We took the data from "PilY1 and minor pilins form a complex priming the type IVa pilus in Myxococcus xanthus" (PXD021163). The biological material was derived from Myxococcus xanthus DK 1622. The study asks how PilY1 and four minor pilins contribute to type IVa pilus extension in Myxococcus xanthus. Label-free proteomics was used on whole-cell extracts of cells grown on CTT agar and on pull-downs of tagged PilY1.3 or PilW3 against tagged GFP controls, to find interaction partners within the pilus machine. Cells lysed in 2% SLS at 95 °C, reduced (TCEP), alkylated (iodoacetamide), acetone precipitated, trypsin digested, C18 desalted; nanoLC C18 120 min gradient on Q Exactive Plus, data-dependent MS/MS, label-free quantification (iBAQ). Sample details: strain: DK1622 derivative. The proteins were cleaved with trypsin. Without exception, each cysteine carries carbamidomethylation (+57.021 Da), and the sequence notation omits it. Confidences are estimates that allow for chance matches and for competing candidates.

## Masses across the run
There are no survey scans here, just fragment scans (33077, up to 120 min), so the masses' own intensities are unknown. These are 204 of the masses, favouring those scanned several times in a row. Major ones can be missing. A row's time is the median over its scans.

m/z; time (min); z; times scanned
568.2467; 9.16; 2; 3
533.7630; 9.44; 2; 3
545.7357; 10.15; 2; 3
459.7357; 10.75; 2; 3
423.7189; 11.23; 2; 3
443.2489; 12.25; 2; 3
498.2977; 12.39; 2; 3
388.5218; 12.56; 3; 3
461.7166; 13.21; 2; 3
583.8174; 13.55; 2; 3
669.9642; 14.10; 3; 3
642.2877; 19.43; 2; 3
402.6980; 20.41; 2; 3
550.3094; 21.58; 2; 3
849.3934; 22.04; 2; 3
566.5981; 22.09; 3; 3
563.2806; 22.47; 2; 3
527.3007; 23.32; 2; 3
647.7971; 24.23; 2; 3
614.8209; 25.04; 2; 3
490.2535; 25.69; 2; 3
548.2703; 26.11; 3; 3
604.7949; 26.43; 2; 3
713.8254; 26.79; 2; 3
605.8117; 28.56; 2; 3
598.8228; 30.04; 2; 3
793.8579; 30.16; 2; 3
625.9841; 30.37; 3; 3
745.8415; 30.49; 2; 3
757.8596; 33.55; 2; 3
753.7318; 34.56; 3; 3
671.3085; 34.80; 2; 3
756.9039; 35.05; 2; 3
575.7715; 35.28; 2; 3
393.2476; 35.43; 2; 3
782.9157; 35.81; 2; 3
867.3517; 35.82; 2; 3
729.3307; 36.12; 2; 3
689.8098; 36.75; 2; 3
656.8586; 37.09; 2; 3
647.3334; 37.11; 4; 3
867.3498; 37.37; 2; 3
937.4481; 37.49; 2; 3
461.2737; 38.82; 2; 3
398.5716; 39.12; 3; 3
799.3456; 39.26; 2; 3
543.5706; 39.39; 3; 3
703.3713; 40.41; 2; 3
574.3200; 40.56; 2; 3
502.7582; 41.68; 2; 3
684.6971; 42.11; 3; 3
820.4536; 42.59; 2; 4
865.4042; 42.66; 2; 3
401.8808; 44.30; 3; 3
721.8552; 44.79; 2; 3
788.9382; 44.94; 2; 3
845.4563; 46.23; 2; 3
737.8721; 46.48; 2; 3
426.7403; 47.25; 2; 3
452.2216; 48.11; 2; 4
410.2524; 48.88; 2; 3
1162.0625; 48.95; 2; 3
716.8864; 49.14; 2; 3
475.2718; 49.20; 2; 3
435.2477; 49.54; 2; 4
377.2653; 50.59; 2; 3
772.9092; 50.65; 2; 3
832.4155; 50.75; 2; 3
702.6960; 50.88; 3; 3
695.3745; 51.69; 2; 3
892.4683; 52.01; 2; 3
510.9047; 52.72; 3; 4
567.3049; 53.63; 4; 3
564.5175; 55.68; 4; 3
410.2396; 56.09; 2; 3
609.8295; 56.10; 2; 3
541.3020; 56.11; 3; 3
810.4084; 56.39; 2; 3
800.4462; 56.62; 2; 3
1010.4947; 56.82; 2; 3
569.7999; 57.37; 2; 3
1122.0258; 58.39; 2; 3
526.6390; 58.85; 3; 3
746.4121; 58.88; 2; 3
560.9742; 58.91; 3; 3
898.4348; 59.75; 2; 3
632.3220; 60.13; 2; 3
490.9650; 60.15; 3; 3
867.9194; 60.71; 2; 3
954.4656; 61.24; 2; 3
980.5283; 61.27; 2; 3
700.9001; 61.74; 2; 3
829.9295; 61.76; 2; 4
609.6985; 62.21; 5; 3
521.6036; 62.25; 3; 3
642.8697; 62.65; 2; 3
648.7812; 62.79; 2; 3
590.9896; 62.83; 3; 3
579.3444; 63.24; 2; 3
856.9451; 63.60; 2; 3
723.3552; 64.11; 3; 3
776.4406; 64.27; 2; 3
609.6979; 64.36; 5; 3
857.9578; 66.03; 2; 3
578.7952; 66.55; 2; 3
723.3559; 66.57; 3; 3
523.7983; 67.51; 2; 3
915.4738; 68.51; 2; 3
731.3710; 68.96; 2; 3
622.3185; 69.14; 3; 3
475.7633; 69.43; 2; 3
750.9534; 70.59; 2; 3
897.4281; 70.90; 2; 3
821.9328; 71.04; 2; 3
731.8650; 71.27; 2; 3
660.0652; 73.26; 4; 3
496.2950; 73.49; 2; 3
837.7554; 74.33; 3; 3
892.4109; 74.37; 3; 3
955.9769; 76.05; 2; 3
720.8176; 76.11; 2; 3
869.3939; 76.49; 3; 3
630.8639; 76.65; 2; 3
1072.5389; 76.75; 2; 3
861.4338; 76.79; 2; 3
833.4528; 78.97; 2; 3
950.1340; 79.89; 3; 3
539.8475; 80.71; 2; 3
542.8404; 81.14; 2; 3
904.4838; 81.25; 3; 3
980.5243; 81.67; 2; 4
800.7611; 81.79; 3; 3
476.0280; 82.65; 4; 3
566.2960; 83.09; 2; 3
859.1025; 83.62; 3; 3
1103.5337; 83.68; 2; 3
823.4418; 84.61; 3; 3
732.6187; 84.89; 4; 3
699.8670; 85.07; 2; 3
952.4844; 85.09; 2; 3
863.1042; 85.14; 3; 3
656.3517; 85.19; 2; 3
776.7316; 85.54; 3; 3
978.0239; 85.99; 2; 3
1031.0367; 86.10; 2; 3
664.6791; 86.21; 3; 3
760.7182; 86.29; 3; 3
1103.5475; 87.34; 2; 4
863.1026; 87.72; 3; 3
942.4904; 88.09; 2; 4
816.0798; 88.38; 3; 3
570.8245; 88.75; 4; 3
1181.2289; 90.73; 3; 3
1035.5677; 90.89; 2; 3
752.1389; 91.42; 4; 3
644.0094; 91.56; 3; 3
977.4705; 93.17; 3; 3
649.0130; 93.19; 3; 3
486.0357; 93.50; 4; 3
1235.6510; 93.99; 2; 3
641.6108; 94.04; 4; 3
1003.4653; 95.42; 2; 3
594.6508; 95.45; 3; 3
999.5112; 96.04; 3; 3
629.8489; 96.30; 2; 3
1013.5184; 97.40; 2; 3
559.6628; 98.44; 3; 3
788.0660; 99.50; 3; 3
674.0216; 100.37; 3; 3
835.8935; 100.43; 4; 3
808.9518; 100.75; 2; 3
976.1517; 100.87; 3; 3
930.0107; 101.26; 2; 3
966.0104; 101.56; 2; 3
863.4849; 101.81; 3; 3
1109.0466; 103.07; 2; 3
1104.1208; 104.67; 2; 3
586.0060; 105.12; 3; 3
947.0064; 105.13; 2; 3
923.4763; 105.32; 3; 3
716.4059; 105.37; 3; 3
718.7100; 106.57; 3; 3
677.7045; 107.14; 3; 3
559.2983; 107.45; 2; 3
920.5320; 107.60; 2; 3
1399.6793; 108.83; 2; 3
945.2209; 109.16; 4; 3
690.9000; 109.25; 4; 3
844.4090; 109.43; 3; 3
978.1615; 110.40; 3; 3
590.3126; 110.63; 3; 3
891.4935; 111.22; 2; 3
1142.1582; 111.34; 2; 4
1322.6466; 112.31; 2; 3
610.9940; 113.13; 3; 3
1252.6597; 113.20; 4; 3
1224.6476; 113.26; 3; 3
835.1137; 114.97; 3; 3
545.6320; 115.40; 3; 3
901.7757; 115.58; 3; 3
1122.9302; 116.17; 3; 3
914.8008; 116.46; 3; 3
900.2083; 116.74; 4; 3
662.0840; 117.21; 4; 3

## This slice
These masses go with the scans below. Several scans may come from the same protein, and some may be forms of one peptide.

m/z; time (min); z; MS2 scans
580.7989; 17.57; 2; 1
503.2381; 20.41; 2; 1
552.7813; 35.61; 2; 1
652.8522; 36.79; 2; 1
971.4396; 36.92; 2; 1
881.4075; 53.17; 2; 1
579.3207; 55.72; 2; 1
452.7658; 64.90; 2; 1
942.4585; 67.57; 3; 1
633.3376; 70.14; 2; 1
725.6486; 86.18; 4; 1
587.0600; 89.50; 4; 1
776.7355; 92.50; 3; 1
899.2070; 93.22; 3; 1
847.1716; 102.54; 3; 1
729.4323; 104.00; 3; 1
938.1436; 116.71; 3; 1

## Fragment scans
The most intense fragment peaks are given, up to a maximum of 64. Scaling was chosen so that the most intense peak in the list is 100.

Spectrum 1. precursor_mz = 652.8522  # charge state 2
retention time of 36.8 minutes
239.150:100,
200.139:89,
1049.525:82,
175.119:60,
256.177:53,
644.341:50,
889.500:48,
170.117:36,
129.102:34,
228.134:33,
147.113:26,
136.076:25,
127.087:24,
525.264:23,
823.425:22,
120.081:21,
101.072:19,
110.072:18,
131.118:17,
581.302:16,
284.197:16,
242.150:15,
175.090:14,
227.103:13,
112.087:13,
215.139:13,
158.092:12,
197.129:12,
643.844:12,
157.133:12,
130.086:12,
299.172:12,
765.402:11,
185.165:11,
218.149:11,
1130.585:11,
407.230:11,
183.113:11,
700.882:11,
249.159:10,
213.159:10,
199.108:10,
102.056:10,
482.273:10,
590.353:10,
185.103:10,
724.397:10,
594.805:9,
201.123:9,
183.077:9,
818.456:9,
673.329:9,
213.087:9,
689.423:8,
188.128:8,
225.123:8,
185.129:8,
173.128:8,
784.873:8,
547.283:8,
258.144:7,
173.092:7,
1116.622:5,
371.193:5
Leading candidate: VRPELETFSAR
Confidence: 90%
Fragment matches: 102.056: imm(E) | 112.087: imm(R-NH3) | 120.081: imm(F) | 158.092: y1-NH3 | 175.119: y1 | 239.150: b2-NH3 | 256.177: b2 | 482.273: b4 | 525.264: y9 2+ | 581.302: y5 | 594.805: y10-NH3 2+ | 643.844: precursor-H2O 2+ | 644.341: precursor-NH3 2+ | 724.397: b6 | 823.425: y7 | 1049.525: y9 | 1130.585: b10

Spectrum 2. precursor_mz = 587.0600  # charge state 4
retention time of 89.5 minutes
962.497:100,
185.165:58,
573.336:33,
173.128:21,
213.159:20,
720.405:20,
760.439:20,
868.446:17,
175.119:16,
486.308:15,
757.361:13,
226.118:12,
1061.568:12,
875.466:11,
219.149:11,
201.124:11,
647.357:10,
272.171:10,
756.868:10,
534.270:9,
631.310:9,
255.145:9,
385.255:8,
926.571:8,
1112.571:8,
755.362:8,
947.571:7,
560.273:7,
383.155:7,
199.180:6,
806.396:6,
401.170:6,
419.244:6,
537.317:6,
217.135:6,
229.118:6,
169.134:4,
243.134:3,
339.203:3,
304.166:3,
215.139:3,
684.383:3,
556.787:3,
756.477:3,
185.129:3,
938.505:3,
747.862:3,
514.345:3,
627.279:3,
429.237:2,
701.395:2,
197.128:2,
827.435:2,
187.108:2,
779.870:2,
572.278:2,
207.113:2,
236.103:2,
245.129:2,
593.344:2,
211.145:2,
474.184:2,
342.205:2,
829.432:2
Leading candidate: IGYFHHIPFPSSEIFSTLPR
Confidence: 99%
Fragment matches: 175.119: y1 | 255.145: y2-NH3 | 272.171: y2 | 385.255: y3 | 401.170: int PSSE | 486.308: y4 | 556.787: b9 2+ | 573.336: y5 | 720.405: y6 | 747.862: b13-H2O 2+ | 755.362: b6 | 756.868: b13 2+ | 868.446: b7 | 1112.571: b9

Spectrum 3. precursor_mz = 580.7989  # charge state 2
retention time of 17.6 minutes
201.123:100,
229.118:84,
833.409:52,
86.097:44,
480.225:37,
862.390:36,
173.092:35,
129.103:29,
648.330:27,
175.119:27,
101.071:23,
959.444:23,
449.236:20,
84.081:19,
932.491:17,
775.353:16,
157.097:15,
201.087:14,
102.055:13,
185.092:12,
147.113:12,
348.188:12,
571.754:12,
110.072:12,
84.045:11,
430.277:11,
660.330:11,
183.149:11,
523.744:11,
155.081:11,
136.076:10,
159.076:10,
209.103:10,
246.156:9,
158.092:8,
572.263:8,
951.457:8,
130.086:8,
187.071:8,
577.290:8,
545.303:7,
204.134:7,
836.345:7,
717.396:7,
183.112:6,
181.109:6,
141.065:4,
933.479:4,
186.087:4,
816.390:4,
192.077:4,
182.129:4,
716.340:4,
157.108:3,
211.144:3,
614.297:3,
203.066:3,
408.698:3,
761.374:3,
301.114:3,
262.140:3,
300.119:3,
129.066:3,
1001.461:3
Leading candidate: DLVGQAQTGSGK
Confidence: 99%
Fragment matches: 84.045: imm(Q-NH3) | 84.081: imm(K-NH3) | 86.097: imm(L/I) | 101.071: imm(Q) | 129.103: y1-H2O | 130.086: y1-NH3 | 141.065: int TG-H2O | 147.113: y1 | 157.097: int VG | 158.092: int GQ-CO | 159.076: int TG | 186.087: int GQ | 201.123: a2 | 204.134: y2 | 229.118: b2 | 348.188: y4 | 408.698: y9-NH3 2+ | 449.236: y5 | 577.290: y6 | 648.330: y7 | 816.390: y9-NH3 | 833.409: y9

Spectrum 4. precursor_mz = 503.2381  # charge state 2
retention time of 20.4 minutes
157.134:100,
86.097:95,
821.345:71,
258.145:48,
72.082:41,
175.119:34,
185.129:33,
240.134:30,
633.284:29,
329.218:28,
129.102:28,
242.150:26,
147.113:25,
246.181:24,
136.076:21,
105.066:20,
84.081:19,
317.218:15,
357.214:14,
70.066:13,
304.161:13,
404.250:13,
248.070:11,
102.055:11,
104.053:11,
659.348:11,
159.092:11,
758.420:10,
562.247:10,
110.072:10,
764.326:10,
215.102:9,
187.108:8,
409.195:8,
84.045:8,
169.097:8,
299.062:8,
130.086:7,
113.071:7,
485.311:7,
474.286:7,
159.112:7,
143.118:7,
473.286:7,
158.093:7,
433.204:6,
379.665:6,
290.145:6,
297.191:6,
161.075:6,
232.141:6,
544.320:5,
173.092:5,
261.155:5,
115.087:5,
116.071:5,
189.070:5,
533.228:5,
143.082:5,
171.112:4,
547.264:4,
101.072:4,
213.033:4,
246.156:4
Leading candidate: ALGMAEEER
Confidence: 99%
Fragment matches: 84.045: imm(E-H2O) | 86.097: imm(L/I) | 102.055: imm(E) | 104.053: imm(M) | 143.118: int LG-CO | 157.134: a2 | 158.093: y1-NH3 | 161.075: int GM-CO | 171.112: int LG | 175.119: y1 | 185.129: b2 | 189.070: int GM | 242.150: b3 | 304.161: y2 | 433.204: y3 | 562.247: y4 | 633.284: y5 | 764.326: y6 | 821.345: y7

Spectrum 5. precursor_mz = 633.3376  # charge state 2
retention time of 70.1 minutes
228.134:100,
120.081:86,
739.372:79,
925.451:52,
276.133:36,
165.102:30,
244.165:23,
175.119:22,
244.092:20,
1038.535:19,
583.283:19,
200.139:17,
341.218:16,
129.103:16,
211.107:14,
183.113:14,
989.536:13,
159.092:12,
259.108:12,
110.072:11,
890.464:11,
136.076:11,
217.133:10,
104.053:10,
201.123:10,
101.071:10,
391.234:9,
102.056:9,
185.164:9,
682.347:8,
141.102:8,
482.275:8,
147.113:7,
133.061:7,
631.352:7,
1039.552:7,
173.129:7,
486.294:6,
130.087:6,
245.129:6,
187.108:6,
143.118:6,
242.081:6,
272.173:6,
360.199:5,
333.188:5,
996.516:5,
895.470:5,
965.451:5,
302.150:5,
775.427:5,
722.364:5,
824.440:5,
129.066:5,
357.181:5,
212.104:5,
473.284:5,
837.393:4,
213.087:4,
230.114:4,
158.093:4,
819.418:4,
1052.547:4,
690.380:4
Leading candidate: LNLWGVSYGTR
Confidence: 99%
Fragment matches: 136.076: imm(Y) | 158.093: y1-NH3 | 159.092: imm(W) | 175.119: y1 | 187.108: int VS | 200.139: a2 | 211.107: b2-NH3 | 228.134: b2 | 333.188: y3 | 341.218: b3 | 583.283: y5 | 682.347: y6 | 739.372: y7 | 925.451: y8 | 1038.535: y9

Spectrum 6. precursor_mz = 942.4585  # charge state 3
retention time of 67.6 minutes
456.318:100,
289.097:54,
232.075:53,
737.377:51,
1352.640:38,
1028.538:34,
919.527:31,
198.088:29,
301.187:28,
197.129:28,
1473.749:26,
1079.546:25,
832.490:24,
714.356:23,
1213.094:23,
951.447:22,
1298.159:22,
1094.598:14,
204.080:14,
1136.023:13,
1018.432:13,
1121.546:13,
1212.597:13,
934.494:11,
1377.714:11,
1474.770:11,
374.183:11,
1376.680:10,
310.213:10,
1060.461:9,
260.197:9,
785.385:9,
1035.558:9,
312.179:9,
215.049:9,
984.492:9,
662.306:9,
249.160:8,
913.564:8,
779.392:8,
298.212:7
Leading candidate: ACGLTAVQLHGDEPPEACSGYGVPVIK
Confidence: 90%
Fragment matches: 197.129: int VP | 204.080: a2 | 232.075: b2 | 260.197: y2 | 289.097: b3 | 310.213: int PVI | 456.318: y4 | 737.377: y14 2+ | 832.490: y8 | 919.527: y9 | 1079.546: y10 | 1212.597: y23 2+ | 1213.094: y23 2+ 13C | 1352.640: b13 | 1376.680: y13 | 1473.749: y14

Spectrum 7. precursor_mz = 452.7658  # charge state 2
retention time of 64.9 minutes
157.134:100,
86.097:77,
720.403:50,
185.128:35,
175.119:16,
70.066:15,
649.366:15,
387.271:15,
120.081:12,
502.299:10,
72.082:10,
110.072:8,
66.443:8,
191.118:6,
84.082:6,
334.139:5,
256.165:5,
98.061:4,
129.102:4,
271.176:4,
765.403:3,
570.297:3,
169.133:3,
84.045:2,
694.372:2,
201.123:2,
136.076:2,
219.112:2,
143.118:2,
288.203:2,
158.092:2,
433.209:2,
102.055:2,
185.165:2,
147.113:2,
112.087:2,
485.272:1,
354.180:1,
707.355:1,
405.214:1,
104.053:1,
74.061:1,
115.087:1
Leading candidate: AIAFDVLR
Confidence: 99%
Fragment matches: 72.082: imm(V) | 86.097: imm(L/I) | 112.087: imm(R-NH3) | 120.081: imm(F) | 157.134: a2 | 158.092: y1-NH3 | 175.119: y1 | 185.128: b2 | 191.118: int AF-CO | 219.112: int AF | 256.165: b3 | 271.176: y2-NH3 | 288.203: y2 | 334.139: int AFD | 387.271: y3 | 433.209: int AFDV | 485.272: y4-NH3 | 502.299: y4 | 649.366: y5 | 720.403: y6

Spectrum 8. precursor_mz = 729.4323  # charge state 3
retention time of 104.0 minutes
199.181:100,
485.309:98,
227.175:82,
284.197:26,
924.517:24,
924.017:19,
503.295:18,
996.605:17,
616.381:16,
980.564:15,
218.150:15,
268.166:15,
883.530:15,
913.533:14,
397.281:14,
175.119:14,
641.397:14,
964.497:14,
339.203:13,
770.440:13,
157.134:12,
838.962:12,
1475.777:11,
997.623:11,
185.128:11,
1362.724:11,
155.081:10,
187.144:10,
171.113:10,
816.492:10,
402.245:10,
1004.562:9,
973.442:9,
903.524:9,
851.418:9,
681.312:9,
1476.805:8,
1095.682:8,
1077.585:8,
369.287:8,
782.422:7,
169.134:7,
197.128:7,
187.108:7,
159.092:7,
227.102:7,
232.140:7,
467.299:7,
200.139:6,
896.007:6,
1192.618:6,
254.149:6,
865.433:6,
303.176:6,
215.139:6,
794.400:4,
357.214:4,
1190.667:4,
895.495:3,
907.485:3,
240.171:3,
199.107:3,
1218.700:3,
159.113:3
Leading candidate: ILIGLLCNGHVLLEGVPGLAK
Confidence: 99%
Fragment matches: 155.081: int PG | 157.134: int LA-CO | 169.134: int VP-CO | 171.113: int IG | 185.128: int LA | 197.128: int VP | 199.181: a2 | 200.139: y2-H2O | 218.150: y2 | 227.175: b2 | 254.149: int GVP | 268.166: int PGL | 284.197: int LIG | 339.203: int PGLA | 369.287: a4 | 397.281: b4 | 485.309: y5 | 641.397: y7 | 770.440: y8 | 782.422: y15 2+ | 838.962: y16 2+ | 883.530: y9 | 895.495: y17 2+ | 924.017: y18 2+ | 924.517: y18 2+ 13C | 980.564: y19 2+ | 996.605: y10 | 1095.682: y11 | 1190.667: b11

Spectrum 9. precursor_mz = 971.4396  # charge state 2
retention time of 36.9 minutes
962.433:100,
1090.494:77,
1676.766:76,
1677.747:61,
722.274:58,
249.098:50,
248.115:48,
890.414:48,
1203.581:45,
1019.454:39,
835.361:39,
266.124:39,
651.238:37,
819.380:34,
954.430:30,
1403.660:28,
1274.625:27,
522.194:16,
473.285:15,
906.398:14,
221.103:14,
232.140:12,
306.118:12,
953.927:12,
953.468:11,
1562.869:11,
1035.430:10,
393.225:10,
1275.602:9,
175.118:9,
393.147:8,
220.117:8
Leading candidate: QHGSEEALAEAGCEGLAGR
Confidence: 99%
Fragment matches: 175.118: y1 | 232.140: y2 | 248.115: b2-H2O | 249.098: b2-NH3 | 266.124: b2 | 306.118: b3-NH3 | 393.147: b4-NH3 | 473.285: y5 | 522.194: b5-NH3 | 651.238: b6-NH3 | 722.274: b7-NH3 | 819.380: y8 | 835.361: b8-NH3 | 890.414: y9 | 906.398: b9-NH3 | 962.433: precursor-H2O 2+ | 1019.454: y10 | 1035.430: b10-NH3 | 1090.494: y11 | 1203.581: y12 | 1274.625: y13 | 1403.660: y14 | 1676.766: y17

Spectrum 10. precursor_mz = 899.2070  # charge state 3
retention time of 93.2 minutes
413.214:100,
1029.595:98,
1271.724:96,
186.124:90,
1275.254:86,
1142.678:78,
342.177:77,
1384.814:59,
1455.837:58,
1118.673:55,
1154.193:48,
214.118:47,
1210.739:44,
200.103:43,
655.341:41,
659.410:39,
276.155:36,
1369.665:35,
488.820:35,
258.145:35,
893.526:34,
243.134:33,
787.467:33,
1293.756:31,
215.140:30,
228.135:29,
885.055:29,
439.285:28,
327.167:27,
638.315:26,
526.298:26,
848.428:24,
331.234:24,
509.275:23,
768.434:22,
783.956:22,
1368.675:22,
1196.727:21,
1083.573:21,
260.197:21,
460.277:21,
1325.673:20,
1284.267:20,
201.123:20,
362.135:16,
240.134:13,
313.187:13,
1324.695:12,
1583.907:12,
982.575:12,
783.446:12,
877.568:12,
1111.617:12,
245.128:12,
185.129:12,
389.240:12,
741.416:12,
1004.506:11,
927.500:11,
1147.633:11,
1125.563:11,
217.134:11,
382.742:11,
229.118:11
Leading candidate: RLPGLQVLVLAGGQPIRPQLEALEK
Confidence: 90%
Fragment matches: 258.145: y2-H2O | 276.155: y2 | 382.742: b7 2+ | 389.240: y3 | 439.285: b8 2+ | 460.277: y4 | 488.820: b9 2+ | 768.434: y14 2+ | 877.568: b8 | 885.055: b17 2+ | 893.526: precursor-NH3 3+ | 1118.673: b21 2+ | 1154.193: b22 2+ | 1210.739: b23 2+ | 1275.254: b24 2+ | 1293.756: y11

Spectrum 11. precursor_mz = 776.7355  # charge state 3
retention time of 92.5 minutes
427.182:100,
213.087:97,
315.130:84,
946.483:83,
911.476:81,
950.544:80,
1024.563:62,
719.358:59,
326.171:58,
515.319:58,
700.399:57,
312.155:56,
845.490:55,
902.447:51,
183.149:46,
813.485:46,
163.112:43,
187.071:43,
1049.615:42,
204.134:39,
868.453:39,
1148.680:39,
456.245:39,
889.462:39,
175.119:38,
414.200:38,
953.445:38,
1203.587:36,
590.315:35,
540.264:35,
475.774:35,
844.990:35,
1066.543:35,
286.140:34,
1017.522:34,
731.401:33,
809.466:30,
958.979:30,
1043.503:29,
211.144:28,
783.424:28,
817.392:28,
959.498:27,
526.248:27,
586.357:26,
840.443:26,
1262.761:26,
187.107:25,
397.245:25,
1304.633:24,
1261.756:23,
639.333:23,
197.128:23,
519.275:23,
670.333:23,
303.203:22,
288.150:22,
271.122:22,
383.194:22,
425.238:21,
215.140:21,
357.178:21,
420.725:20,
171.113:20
Leading candidate: MRPGDILGALTGEAGGLEATDVGK
Confidence: 99%
Fragment matches: 187.107: y2-NH3 | 204.134: y2 | 271.122: b2-NH3 | 286.140: int GDI | 288.150: b2 | 303.203: y3 | 315.130: int GEAG | 357.178: int GGLE | 383.194: int PGDI | 420.725: b8 2+ | 456.245: b9 2+ | 519.275: y5 | 590.315: y6 | 670.333: b6 | 719.358: y7 | 783.424: b7 | 840.443: b8 | 889.462: y9 | 911.476: b9 | 946.483: y10 | 1017.522: y11 | 1024.563: b10 | 1203.587: y13 | 1304.633: y14

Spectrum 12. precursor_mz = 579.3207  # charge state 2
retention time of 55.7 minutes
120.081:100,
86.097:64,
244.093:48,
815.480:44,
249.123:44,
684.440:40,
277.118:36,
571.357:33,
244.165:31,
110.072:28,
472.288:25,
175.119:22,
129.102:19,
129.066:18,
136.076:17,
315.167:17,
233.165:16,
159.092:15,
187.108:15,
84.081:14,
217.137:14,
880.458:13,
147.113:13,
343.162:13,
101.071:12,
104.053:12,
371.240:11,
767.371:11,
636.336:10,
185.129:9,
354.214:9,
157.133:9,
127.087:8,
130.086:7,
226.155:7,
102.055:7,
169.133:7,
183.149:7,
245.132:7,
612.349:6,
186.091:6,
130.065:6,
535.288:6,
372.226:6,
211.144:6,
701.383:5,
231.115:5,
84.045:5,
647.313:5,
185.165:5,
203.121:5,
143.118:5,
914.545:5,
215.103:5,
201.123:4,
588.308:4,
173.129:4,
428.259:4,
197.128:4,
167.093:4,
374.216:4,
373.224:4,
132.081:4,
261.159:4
Leading candidate: GADVMLVTPVR
Confidence: 99%
Fragment matches: 86.097: imm(L/I) | 101.071: a2 | 104.053: imm(M) | 129.066: b2 | 175.119: y1 | 244.093: b3 | 315.167: a4 | 343.162: b4 | 354.214: y3-NH3 | 371.240: y3 | 472.288: y4 | 571.357: y5 | 684.440: y6 | 815.480: y7 | 914.545: y8
Another precursor seems to contribute: FEIMTYGAPK (2+), giving 147.113: y1 | 244.165: y2 | 277.118: b2 | 372.226: y4 | 535.288: y5 | 636.336: y6 | 767.371: y7 | 880.458: y8

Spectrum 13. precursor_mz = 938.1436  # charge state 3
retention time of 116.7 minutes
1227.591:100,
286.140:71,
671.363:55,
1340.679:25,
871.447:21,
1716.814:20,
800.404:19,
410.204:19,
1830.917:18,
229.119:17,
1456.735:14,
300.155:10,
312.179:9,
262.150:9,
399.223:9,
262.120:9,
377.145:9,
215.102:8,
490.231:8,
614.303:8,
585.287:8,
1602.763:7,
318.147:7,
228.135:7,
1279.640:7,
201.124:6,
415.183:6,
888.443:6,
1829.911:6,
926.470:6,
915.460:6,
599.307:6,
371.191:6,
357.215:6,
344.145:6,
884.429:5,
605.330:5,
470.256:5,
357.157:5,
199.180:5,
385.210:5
Leading candidate: GIDVEALDAVINFDLPMQAEPYVHR
Confidence: 90%
Fragment matches: 201.124: int ID-CO | 215.102: int DV | 228.135: int IN | 229.119: int ID | 262.120: int NF | 286.140: b3 | 300.155: int VEA | 312.179: y2 | 344.145: int DVE | 357.157: int PMQ | 357.215: a4 | 371.191: int ALDA | 377.145: int NFD | 385.210: b4 | 399.223: int LDAV | 415.183: int DVEA | 490.231: int INFD | 585.287: b6 | 614.303: y10 2+ | 671.363: y5 | 800.404: y6 | 871.447: y7 | 884.429: b9 | 915.460: y15 2+ | 1227.591: y10 | 1340.679: y11 | 1602.763: y13 | 1716.814: y14 | 1829.911: y15

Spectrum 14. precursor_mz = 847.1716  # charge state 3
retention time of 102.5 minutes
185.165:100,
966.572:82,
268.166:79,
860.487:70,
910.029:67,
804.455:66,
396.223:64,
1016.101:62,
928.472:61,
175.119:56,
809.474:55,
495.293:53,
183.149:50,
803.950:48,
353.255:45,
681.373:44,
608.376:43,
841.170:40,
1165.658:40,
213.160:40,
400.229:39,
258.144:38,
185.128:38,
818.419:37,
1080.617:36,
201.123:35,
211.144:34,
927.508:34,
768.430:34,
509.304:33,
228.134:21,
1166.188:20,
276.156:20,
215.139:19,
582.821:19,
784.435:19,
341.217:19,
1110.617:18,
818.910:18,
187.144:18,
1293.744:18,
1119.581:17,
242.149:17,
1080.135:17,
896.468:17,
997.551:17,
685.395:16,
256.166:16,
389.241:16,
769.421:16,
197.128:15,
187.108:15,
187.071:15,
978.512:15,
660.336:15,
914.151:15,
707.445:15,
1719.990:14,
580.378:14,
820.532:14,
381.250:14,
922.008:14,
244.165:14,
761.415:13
Compared with scan 10, the neutral mass is about 156.11 Da lighter. The peaks in common include scan 10's y2, y3, y11 and y14 2+.
Leading candidate: LPGLQVLVLAGGQPIRPQLEALEK
Confidence: 99%
Fragment matches: 183.149: a2 | 211.144: b2 | 242.149: int LAG | 258.144: y2-H2O | 268.166: b3 | 276.156: y2 | 341.217: int LQV | 353.255: a4 | 381.250: b4 | 389.241: y3 | 396.223: int PGLQ | 495.293: int PGLQV | 509.304: b5 | 608.376: b6 | 768.430: y14 2+ | 803.950: y15 2+ | 804.455: y15 2+ 13C | 809.474: y23 3+ | 820.532: b8 | 841.170: precursor-H2O 3+ | 860.487: y16 2+ | 910.029: y17 2+ | 927.508: y8 | 966.572: y18 2+ | 1016.101: y19 2+ | 1080.135: y20 2+ | 1293.744: y11 | 1719.990: y16

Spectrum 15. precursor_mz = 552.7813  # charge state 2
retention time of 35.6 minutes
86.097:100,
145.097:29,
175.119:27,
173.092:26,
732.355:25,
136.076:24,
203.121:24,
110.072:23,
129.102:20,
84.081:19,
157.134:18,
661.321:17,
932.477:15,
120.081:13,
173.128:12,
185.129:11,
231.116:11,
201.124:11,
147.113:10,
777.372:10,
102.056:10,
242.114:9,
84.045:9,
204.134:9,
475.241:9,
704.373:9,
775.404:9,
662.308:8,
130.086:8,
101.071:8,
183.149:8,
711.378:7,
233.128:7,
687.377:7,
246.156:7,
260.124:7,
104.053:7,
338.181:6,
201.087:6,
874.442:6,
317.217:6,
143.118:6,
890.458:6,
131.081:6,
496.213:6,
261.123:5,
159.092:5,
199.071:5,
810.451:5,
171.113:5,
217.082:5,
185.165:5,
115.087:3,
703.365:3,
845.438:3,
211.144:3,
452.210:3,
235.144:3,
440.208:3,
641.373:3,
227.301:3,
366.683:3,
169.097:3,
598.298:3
Leading candidate: TASLAWHYR
Confidence: 99%
Fragment matches: 86.097: imm(L/I) | 110.072: imm(H) | 136.076: imm(Y) | 145.097: a2 | 157.134: int LA-CO | 159.092: imm(W) | 173.092: b2 | 173.128: int SL-CO | 175.119: y1 | 185.129: int LA | 201.124: int SL | 242.114: b3-H2O | 260.124: b3 | 338.181: y2 | 366.683: y5 2+ | 475.241: y3 | 661.321: y4 | 732.355: y5 | 845.438: y6 | 932.477: y7

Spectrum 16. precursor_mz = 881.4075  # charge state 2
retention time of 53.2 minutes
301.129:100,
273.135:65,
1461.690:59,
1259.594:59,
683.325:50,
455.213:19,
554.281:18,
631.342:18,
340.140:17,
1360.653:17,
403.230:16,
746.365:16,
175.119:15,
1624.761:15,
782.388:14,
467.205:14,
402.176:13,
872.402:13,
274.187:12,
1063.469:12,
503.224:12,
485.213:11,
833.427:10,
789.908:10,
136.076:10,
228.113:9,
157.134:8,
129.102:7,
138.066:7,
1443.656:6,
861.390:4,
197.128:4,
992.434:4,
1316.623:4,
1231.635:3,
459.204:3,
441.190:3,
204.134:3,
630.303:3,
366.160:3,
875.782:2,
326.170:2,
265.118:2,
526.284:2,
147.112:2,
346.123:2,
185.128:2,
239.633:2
Leading candidate: HYTTPVAMDDLDEVR
Confidence: 99%
Fragment matches: 136.076: imm(Y) | 175.119: y1 | 197.128: int PV | 265.118: int YT | 273.135: a2 | 274.187: y2 | 301.129: b2 | 402.176: b3 | 403.230: y3 | 485.213: b4-H2O | 503.224: b4 | 630.303: y11 2+ | 631.342: y5 | 746.365: y6 | 861.390: y7 | 872.402: precursor-H2O 2+ | 992.434: y8 | 1063.469: y9 | 1259.594: y11 | 1360.653: y12 | 1461.690: y13 | 1624.761: y14

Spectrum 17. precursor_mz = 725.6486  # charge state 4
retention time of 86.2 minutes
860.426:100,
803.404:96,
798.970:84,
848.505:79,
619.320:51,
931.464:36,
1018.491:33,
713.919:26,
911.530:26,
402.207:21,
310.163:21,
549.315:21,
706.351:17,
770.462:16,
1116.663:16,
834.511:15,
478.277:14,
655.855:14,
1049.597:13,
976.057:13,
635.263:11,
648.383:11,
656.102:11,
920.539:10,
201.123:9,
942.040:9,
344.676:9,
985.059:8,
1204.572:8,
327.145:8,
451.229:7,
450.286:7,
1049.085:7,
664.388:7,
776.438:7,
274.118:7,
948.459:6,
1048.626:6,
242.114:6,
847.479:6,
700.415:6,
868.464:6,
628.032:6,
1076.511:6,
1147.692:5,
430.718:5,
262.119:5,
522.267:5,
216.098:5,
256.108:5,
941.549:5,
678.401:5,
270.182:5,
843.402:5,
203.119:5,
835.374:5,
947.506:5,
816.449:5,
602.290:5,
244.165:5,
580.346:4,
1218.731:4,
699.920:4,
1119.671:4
Leading candidate: VGLAHAVQALRPGGVLGVWSAGPSPAFER
Confidence: 99%
Fragment matches: 216.098: int SAG | 242.114: int GPS | 256.108: int WS-H2O | 270.182: b3 | 274.118: int WS | 310.163: y5 2+ | 344.676: y6-H2O 2+ | 402.207: y7 2+ | 430.718: y8 2+ | 450.286: a5 | 451.229: y3 | 478.277: b5 | 522.267: y4 | 549.315: b6 | 602.290: y5-NH3 | 619.320: y5 | 628.032: b19 3+ | 648.383: b7 | 664.388: b14 2+ | 706.351: y6 | 713.919: b15 2+ | 770.462: b16 2+ | 776.438: b8 | 798.970: b17 2+ | 803.404: y7 | 843.402: y8-NH3 | 847.479: b9 | 848.505: b18 2+ | 860.426: y8 | 931.464: y9 | 941.549: b19 2+ | 976.057: b20-H2O 2+ | 985.059: b20 2+ | 1018.491: y10 | 1049.085: b22 2+ | 1116.663: b11 | 1204.572: y11

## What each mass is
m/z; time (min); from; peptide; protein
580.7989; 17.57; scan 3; DLVGQAQTGSGK; dbpA
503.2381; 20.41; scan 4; ALGMAEEER; Glucosylglycerol-phosphate synthase (A0AAE6FX59)
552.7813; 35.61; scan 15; TASLAWHYR; Glucosylglycerol-phosphate synthase (A0AAE6FX59)
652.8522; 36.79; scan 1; VRPELETFSAR; Glucosylglycerol-phosphate synthase (A0AAE6FX59)
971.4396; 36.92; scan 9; QHGSEEALAEAGCEGLAGR; Spermidine synthase (Q1D276)
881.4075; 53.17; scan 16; HYTTPVAMDDLDEVR; Hydrolase, alpha/beta fold family (Q1CXC8)
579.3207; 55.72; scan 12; GADVMLVTPVR; Glucosylglycerol-phosphate synthase (A0AAE6FX59)
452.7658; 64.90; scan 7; AIAFDVLR; ATPase, AAA family (Q1D0L9)
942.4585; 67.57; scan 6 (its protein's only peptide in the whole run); ACGLTAVQLHGDEPPEACSGYGVPVIK; trpF (rests on one peptide)
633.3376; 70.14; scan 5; LNLWGVSYGTR; Hydrolase, alpha/beta fold family (Q1CXC8)
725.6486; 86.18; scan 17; VGLAHAVQALRPGGVLGVWSAGPSPAFER; Spermidine synthase (Q1D276)
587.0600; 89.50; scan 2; IGYFHHIPFPSSEIFSTLPR; Glucosylglycerol-phosphate synthase (A0AAE6FX59)
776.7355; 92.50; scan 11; MRPGDILGALTGEAGGLEATDVGK; dbpA
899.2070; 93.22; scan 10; RLPGLQVLVLAGGQPIRPQLEALEK; dbpA
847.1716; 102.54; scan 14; LPGLQVLVLAGGQPIRPQLEALEK; dbpA
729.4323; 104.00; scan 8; ILIGLLCNGHVLLEGVPGLAK; ATPase, AAA family (Q1D0L9)
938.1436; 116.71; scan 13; GIDVEALDAVINFDLPMQAEPYVHR; dbpA

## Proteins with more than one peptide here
- Scans 1, 2, 4, 12 and 15: 5 peptides of Glucosylglycerol-phosphate synthase (BHS09_06120, A0AAE6FX59). These scans cover residues 160-179, 361-371, 425-433, 580-590 and 600-608 of its 722 residues.
- Scans 3, 10, 11, 13 and 14: 5 peptides of ATP-independent RNA helicase DbpA (dbpA, Q1CXY8). These scans cover residues 40-51, 95-119, 302-326 and 398-421 of its 461 residues.
- Scans 5 and 16: 2 peptides of Hydrolase, alpha/beta fold family (MXAN_6828, Q1CXC8). These scans cover residues 181-195 and 203-213 of its 505 residues.
- Scans 7 and 8: 2 peptides of ATPase, AAA family (MXAN_5666, Q1D0L9). These scans cover residues 40-60 and 292-299 of its 329 residues.
- Scans 9 and 17: 2 peptides of Spermidine synthase (MXAN_5093, Q1D276). These scans cover residues 41-59 and 162-190 of its 227 residues.